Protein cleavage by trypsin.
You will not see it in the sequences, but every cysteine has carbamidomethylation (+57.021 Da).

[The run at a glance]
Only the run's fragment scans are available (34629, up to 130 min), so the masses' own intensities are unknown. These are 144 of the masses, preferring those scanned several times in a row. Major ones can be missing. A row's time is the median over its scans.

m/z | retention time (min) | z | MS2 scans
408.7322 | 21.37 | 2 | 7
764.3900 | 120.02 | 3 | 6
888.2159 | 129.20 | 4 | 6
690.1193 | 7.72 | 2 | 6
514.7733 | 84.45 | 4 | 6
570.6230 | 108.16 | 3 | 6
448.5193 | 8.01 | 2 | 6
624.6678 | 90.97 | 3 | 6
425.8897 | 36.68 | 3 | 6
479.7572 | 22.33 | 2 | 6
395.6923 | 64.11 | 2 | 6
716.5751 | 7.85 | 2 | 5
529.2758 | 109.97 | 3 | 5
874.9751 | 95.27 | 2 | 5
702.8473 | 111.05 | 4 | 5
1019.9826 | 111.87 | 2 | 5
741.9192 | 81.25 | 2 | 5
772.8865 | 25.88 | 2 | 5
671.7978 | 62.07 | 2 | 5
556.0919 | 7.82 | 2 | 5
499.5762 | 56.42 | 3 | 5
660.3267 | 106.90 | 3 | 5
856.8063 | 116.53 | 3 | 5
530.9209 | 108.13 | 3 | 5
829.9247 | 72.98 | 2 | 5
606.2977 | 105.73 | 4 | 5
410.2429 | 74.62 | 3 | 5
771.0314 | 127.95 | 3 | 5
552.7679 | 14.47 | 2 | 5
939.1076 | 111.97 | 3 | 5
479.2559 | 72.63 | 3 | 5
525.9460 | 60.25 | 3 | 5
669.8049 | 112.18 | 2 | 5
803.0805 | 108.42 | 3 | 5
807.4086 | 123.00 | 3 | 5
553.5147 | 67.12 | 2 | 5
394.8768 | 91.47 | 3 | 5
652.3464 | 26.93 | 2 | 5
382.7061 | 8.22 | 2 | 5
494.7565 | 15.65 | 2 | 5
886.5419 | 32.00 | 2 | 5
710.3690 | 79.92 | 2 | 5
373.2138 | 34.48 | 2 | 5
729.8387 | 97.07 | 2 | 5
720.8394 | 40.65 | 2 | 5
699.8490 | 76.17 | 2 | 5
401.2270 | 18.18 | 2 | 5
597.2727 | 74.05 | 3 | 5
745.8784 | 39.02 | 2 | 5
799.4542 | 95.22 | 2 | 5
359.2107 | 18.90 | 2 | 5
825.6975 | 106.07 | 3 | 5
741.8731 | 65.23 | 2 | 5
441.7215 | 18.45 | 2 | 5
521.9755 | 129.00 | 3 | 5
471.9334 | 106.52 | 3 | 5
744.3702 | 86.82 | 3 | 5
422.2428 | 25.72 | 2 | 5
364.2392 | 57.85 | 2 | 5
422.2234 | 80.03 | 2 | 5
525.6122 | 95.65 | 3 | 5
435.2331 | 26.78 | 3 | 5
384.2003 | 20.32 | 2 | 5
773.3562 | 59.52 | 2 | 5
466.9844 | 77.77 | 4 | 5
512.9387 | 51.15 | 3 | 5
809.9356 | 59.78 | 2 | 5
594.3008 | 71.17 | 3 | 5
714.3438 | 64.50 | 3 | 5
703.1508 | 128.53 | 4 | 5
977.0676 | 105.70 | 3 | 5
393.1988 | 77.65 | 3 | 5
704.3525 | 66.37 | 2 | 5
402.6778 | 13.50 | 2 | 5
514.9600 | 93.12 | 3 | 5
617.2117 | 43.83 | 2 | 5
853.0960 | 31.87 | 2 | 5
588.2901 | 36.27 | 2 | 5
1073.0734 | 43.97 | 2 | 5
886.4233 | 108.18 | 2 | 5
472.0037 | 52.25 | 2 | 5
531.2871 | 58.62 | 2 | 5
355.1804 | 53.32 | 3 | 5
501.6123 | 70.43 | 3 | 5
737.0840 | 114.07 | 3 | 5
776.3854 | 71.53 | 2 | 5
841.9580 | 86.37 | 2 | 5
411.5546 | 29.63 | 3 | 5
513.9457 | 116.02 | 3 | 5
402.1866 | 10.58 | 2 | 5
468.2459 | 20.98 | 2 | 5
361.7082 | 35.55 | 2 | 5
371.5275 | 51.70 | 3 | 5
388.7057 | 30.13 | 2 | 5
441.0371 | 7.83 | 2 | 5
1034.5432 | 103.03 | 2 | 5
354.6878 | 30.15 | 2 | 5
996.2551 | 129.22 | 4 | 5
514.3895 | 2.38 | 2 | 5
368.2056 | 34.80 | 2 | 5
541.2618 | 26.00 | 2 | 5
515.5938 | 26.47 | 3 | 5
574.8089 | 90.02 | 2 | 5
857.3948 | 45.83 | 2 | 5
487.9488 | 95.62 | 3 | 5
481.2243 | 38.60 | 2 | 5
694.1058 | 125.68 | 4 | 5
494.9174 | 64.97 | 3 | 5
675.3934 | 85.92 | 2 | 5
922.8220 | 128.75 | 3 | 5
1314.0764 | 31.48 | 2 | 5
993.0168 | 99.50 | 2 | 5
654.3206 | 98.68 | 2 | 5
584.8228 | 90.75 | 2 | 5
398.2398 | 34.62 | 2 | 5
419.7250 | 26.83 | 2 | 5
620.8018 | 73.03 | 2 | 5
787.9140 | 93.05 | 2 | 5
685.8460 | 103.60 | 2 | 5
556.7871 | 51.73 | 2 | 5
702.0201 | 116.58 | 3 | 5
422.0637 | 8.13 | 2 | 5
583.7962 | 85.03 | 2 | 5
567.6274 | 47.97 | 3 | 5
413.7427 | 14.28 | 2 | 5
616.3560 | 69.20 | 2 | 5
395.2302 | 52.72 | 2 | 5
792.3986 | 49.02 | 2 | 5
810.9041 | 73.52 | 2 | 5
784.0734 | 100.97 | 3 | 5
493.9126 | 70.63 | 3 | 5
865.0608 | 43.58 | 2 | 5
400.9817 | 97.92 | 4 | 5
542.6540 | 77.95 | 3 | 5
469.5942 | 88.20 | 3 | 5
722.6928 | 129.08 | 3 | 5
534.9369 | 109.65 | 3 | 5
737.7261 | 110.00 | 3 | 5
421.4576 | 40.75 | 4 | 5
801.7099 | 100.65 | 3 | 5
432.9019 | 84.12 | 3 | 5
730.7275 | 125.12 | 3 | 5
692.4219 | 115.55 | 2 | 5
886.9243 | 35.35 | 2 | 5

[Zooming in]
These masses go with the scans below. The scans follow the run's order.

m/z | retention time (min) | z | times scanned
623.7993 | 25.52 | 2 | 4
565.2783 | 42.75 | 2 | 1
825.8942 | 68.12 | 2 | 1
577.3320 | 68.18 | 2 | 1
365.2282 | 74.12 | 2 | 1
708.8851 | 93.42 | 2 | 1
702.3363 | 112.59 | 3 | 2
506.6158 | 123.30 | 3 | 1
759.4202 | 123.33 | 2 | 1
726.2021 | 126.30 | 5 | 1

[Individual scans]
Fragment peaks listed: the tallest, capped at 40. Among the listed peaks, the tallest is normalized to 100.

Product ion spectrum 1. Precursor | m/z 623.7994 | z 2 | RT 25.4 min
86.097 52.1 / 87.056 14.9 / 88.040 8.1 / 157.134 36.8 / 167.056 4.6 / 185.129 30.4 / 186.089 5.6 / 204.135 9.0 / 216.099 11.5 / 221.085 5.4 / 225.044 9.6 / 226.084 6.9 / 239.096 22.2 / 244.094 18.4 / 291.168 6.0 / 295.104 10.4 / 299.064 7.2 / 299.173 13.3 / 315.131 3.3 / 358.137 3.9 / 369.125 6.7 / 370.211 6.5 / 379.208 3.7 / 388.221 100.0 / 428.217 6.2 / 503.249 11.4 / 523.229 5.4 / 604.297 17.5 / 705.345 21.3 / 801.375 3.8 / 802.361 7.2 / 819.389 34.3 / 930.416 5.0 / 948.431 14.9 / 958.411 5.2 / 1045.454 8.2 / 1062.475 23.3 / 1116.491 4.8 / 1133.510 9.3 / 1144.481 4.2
Best candidate: LANENTTDPSGK
Chance of being right: 99%
Matched peaks: 86.097 -> Imm-L/I, 87.056 -> Imm-N, 88.040 -> Imm-D, 157.134 -> a2+, 185.129 -> b2+, 186.089 -> int(AN), 204.135 -> y2+, 216.099 -> int(NT), 226.084 -> int(NE-H2O), 244.094 -> int(NE), 291.168 -> y3+, 299.173 -> b3+, 315.131 -> int(ANE), 358.137 -> int(NEN), 370.211 -> y4-H2O+, 388.221 -> y4+, 428.217 -> b4+, 503.249 -> y5+, 523.229 -> y10-NH3++, 604.297 -> y6+, 705.345 -> y7+, 801.375 -> y8-H2O+, 802.361 -> y8-NH3+, 819.389 -> y8+, 930.416 -> y9-H2O+, 948.431 -> y9+, 1045.454 -> y10-NH3+, 1062.475 -> y10+, 1116.491 -> y11-NH3+, 1133.510 -> y11+

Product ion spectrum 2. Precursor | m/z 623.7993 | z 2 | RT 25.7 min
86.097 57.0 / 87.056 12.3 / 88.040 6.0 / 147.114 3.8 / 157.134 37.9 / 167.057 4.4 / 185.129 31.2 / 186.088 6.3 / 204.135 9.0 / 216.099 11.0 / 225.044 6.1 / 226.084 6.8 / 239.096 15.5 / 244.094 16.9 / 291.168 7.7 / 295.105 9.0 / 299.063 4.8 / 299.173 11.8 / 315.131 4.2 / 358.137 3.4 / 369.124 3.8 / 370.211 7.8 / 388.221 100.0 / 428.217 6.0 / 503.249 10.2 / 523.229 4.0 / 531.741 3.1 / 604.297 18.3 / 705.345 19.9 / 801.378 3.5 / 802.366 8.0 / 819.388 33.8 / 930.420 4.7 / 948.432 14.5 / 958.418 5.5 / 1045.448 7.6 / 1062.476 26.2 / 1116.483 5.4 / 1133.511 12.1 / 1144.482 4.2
Same precursor as scan 1 and at about the same time. The peaks in common include scan 1's y4+, y5+, y6+, y7+, y8+, y9+, y10+ and y11+.
Best candidate: LANENTTDPSGK
Chance of being right: 99%
Matched peaks: 86.097 -> Imm-L/I, 87.056 -> Imm-N, 88.040 -> Imm-D, 147.114 -> y1+, 157.134 -> a2+, 185.129 -> b2+, 186.088 -> int(AN), 204.135 -> y2+, 216.099 -> int(NT), 226.084 -> int(NE-H2O), 244.094 -> int(NE), 291.168 -> y3+, 299.173 -> b3+, 315.131 -> int(ANE), 358.137 -> int(NEN), 370.211 -> y4-H2O+, 388.221 -> y4+, 428.217 -> b4+, 503.249 -> y5+, 523.229 -> y10-NH3++, 531.741 -> y10++, 604.297 -> y6+, 705.345 -> y7+, 801.378 -> y8-H2O+, 802.366 -> y8-NH3+, 819.388 -> y8+, 930.420 -> y9-H2O+, 948.432 -> y9+, 1045.448 -> y10-NH3+, 1062.476 -> y10+, 1116.483 -> y11-NH3+, 1133.511 -> y11+

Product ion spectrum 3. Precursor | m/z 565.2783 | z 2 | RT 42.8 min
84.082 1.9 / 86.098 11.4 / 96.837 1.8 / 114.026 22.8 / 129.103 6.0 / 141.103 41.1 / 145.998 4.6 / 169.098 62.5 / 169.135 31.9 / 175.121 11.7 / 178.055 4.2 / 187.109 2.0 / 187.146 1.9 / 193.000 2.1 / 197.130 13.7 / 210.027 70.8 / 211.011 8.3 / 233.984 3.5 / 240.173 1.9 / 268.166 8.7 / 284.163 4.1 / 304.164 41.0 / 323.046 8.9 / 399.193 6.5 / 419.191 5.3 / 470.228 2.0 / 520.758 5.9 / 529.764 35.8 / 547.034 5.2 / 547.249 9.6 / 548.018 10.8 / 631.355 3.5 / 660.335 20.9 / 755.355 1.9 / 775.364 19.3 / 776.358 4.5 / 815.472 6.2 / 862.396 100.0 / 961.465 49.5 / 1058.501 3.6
Best candidate: APVSDIQDER
Chance of being right: 99%
Matched peaks: 86.098 -> Imm-L/I, 141.103 -> a2+, 169.098 -> b2+, 169.135 -> int(PV-CO), 175.121 -> y1+, 187.109 -> int(VS), 197.130 -> int(PV), 240.173 -> a3+, 268.166 -> b3+, 284.163 -> int(PVS), 304.164 -> y2+, 399.193 -> int(PVSD), 419.191 -> y3+, 470.228 -> b5+, 520.758 -> y9-H2O++, 529.764 -> y9++, 547.249 -> y4+, 660.335 -> y5+, 775.364 -> y6+, 862.396 -> y7+, 961.465 -> y8+

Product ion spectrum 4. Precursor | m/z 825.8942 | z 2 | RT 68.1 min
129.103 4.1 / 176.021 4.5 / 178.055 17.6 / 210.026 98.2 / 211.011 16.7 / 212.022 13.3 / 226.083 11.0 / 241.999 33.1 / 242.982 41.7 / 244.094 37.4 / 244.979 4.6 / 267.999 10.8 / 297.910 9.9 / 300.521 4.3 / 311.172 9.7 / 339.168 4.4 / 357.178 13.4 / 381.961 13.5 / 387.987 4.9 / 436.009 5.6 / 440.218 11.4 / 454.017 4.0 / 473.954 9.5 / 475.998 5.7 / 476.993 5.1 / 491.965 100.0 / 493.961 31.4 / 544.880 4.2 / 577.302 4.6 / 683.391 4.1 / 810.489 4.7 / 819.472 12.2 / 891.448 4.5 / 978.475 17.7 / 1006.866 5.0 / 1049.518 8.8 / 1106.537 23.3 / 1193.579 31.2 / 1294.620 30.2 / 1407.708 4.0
Best candidate: ENITSGASSDIEQATK
Chance of being right: 90%
Matched peaks: 129.103 -> y1-H2O+, 226.083 -> b2-H2O+, 244.094 -> b2+, 339.168 -> b3-H2O+, 357.178 -> b3+, 440.218 -> b4-H2O+, 891.448 -> y8+, 978.475 -> y9+, 1049.518 -> y10+, 1106.537 -> y11+, 1193.579 -> y12+, 1294.620 -> y13+, 1407.708 -> y14+

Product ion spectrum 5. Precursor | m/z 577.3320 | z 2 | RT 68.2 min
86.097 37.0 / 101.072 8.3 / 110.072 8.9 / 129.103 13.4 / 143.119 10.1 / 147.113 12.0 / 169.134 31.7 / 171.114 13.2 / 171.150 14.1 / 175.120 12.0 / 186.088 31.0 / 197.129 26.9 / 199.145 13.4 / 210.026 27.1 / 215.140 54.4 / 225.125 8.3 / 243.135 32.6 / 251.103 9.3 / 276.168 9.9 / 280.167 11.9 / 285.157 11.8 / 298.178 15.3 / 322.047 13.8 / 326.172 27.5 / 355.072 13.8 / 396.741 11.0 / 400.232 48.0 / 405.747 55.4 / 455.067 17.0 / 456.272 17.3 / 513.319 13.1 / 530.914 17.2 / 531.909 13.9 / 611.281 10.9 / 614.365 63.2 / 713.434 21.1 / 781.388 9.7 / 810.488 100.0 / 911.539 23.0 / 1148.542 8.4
Best candidate: EITPVTIPQR
Chance of being right: 99%
Matched peaks: 86.097 -> Imm-L/I, 101.072 -> Imm-Q, 169.134 -> int(PV-CO), 175.120 -> y1+, 197.129 -> int(PV), 215.140 -> a2+, 225.125 -> b2-H2O+, 243.135 -> b2+, 280.167 -> int(TPV-H2O), 298.178 -> int(TPV), 326.172 -> b3-H2O+, 396.741 -> y7-H2O++, 400.232 -> y3+, 405.747 -> y7++, 456.272 -> y8++, 513.319 -> y4+, 614.365 -> y5+, 713.434 -> y6+, 810.488 -> y7+, 911.539 -> y8+

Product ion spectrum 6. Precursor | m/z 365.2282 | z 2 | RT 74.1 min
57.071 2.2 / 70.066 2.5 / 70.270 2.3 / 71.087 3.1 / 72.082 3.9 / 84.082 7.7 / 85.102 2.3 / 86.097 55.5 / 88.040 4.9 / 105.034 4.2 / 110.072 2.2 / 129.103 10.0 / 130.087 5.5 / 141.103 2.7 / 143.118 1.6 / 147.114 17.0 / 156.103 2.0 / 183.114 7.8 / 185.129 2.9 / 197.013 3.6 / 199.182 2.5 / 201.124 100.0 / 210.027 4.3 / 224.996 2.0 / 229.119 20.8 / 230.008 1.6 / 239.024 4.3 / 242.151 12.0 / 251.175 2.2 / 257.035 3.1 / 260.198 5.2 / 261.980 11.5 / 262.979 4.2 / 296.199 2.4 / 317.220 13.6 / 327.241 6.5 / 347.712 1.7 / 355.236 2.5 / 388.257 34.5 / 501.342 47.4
Best candidate: DLIAGLK
Chance of being right: 98%
Matched peaks: 84.082 -> Imm-K-NH3, 86.097 -> Imm-L/I, 88.040 -> a1+, 129.103 -> y1-H2O+, 130.087 -> y1-NH3+, 147.114 -> y1+, 185.129 -> int(IA), 201.124 -> a2+, 229.119 -> b2+, 242.151 -> int(IAG), 251.175 -> y5++, 260.198 -> y2+, 317.220 -> y3+, 355.236 -> int(LIAG), 388.257 -> y4+, 501.342 -> y5+

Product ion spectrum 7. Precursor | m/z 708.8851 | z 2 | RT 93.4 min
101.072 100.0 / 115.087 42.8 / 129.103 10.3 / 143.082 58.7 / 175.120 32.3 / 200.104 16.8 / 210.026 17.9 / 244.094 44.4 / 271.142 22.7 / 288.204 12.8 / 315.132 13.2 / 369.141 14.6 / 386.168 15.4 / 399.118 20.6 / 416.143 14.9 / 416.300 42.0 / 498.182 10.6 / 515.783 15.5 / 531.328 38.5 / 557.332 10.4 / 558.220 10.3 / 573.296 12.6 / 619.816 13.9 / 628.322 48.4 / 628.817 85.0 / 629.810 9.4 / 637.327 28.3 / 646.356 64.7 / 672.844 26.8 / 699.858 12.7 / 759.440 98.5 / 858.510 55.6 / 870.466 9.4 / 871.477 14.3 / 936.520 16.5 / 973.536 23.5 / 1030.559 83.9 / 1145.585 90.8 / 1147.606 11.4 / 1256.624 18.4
Best candidate: STDPAEAIVVSVTK
Chance of being right: 60%
Not ruled out: something else 40%
Matched peaks: 129.103 -> y1-H2O+, 557.332 -> y11++

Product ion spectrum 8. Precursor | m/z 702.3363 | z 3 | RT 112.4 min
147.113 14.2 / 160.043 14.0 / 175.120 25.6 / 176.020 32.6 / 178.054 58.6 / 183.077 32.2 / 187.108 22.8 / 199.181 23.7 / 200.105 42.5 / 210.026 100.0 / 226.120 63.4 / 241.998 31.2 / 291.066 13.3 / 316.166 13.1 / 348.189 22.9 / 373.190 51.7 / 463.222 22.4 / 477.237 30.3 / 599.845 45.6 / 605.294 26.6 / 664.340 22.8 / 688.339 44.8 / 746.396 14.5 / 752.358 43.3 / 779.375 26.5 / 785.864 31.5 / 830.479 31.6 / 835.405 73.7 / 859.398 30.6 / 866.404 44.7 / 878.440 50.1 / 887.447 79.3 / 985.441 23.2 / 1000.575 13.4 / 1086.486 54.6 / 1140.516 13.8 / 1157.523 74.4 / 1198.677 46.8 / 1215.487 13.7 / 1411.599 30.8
Best candidate: VSFEPQFIAGYNFQENSK
Chance of being right: 99%
Matched peaks: 147.113 -> y1+, 187.108 -> b2+, 316.166 -> b3-H2O+, 348.189 -> y3+, 373.190 -> int(PQF), 463.222 -> b4+, 477.237 -> y4+, 605.294 -> y5+, 688.339 -> b6+, 752.358 -> y6+, 835.405 -> b7+, 866.404 -> y7+, 1086.486 -> y9+, 1140.516 -> y10-NH3+, 1157.523 -> y10+

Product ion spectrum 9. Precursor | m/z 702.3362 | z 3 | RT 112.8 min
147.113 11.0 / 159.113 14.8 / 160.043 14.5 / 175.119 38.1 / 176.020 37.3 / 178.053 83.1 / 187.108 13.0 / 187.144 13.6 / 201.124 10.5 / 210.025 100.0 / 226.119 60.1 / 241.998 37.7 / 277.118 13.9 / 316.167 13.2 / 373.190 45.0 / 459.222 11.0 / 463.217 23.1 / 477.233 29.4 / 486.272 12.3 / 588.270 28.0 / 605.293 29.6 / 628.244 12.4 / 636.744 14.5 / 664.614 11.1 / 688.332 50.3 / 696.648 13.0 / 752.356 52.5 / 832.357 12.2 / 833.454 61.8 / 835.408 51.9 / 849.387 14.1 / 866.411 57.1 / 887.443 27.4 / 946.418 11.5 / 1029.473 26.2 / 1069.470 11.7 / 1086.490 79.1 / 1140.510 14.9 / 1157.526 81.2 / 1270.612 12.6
Same precursor as scan 8 and at about the same time. Recurring here: that scan's b7+, y1+, y4+, y5+, y6+, y7+, y9+ and y10+.
Best candidate: VSFEPQFIAGYNFQENSK
Chance of being right: 99%
Matched peaks: 147.113 -> y1+, 159.113 -> a2+, 187.108 -> b2+, 226.119 -> int(PQ), 277.118 -> int(FE), 316.167 -> b3-H2O+, 373.190 -> int(PQF), 459.222 -> y4-H2O+, 463.217 -> b4+, 477.233 -> y4+, 486.272 -> int(PQFI), 588.270 -> y5-NH3+, 605.293 -> y5+, 688.332 -> b6+, 752.356 -> y6+, 835.408 -> b7+, 849.387 -> y7-NH3+, 866.411 -> y7+, 1029.473 -> y8+, 1069.470 -> y9-NH3+, 1086.490 -> y9+, 1140.510 -> y10-NH3+, 1157.526 -> y10+, 1270.612 -> y11+

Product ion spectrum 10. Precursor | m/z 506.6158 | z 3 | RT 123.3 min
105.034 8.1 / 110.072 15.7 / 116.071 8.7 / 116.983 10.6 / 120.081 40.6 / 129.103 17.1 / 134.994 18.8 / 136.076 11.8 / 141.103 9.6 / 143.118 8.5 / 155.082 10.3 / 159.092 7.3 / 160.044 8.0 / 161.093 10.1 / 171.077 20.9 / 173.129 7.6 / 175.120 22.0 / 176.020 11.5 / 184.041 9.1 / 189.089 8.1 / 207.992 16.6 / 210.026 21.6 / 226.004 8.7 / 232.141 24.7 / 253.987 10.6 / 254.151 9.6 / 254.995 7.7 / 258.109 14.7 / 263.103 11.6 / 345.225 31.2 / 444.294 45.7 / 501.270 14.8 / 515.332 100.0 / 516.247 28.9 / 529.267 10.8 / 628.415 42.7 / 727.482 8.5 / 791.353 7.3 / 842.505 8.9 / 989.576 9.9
Best candidate: STSPGVFDVLAVLGR
Chance of being right: 99%
Matched peaks: 120.081 -> Imm-F, 155.082 -> int(PG), 161.093 -> a2+, 171.077 -> b2-H2O+, 175.120 -> y1+, 189.089 -> b2+, 232.141 -> y2+, 254.151 -> int(PGV), 258.109 -> b3-H2O+, 263.103 -> int(FD), 345.225 -> y3+, 444.294 -> y4+, 501.270 -> a6+, 515.332 -> y5+, 516.247 -> int(PGVFD), 529.267 -> b6+, 628.415 -> y6+, 727.482 -> y7+, 791.353 -> b8+, 842.505 -> y8+, 989.576 -> y9+

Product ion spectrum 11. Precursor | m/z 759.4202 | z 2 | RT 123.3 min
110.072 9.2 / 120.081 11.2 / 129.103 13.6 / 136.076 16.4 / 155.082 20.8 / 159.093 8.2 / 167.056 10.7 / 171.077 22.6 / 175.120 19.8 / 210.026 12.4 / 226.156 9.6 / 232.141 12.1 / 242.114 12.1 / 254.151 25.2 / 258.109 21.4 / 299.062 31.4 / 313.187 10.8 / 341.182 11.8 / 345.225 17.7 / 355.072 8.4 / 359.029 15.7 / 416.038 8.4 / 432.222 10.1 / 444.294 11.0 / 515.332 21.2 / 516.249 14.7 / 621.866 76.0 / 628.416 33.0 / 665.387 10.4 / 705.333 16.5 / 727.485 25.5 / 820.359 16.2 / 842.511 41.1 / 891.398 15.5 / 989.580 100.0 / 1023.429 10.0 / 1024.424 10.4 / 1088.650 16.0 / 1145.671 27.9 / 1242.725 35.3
The same neutral mass as scan 10, at another charge and at about the same time. Shared peaks include that scan's y2+, y3+, y4+, y5+, y6+, y7+, y8+ and y9+.
Best candidate: STSPGVFDVLAVLGR
Chance of being right: 99%
Matched peaks: 120.081 -> Imm-F, 155.082 -> int(PG), 171.077 -> b2-H2O+, 175.120 -> y1+, 232.141 -> y2+, 242.114 -> int(SPG), 254.151 -> int(PGV), 258.109 -> b3-H2O+, 341.182 -> int(SPGV), 345.225 -> y3+, 444.294 -> y4+, 515.332 -> y5+, 516.249 -> int(PGVFD), 621.866 -> y12++, 628.416 -> y6+, 665.387 -> y13++, 727.485 -> y7+, 842.511 -> y8+, 989.580 -> y9+, 1088.650 -> y10+, 1145.671 -> y11+, 1242.725 -> y12+
Probable second peptide in the scan: MGYMHFGAQLDMADSWAGER/3 at m/z 758.32, with 432.222 -> y4+, 705.333 -> y6+, 820.359 -> y7+, 891.398 -> y8+

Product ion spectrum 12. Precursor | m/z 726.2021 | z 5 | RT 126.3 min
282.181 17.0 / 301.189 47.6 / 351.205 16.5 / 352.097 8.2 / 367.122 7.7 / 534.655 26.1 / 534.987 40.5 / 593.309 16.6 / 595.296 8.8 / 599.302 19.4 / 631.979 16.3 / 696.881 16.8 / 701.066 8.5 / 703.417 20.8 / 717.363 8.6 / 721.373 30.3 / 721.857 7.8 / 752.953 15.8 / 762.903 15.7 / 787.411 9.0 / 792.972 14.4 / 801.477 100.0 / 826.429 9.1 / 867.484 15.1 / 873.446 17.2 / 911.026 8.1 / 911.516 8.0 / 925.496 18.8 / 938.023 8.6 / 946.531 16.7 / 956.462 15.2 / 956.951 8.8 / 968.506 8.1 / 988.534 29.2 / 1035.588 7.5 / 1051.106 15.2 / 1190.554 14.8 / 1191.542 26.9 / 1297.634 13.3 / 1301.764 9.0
Best candidate: IIAGEQVDVKPGNAMPLASMPVGTIVHNIELKPGK as its M+3 isotope
Chance of being right: 90%
Matched peaks: 282.181 -> int(PLA), 301.189 -> y3+, 534.655 -> y15+++, 534.987 -> y15+++ 13C, 696.881 -> b14++, 701.066 -> y20+++, 703.417 -> y13++, 752.953 -> y14++, 792.972 -> y15-NH3++, 801.477 -> y15++, 826.429 -> b8+, 867.484 -> b17++, 925.496 -> b9+, 1035.588 -> y9+, 1051.106 -> y20++

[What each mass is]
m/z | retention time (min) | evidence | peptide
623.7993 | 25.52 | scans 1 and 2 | LANENTTDPSGK
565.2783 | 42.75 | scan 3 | APVSDIQDER
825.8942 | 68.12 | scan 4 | ENITSGASSDIEQATK
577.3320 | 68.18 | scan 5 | EITPVTIPQR
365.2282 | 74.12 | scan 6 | DLIAGLK
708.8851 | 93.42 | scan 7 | STDPAEAIVVSVTK (uncertain)
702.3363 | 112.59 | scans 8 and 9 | VSFEPQFIAGYNFQENSK
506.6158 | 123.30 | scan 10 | STSPGVFDVLAVLGR
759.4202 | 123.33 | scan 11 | STSPGVFDVLAVLGR
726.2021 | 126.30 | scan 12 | IIAGEQVDVKPGNAMPLASMPVGTIVHNIELKPGK as its M+3 isotope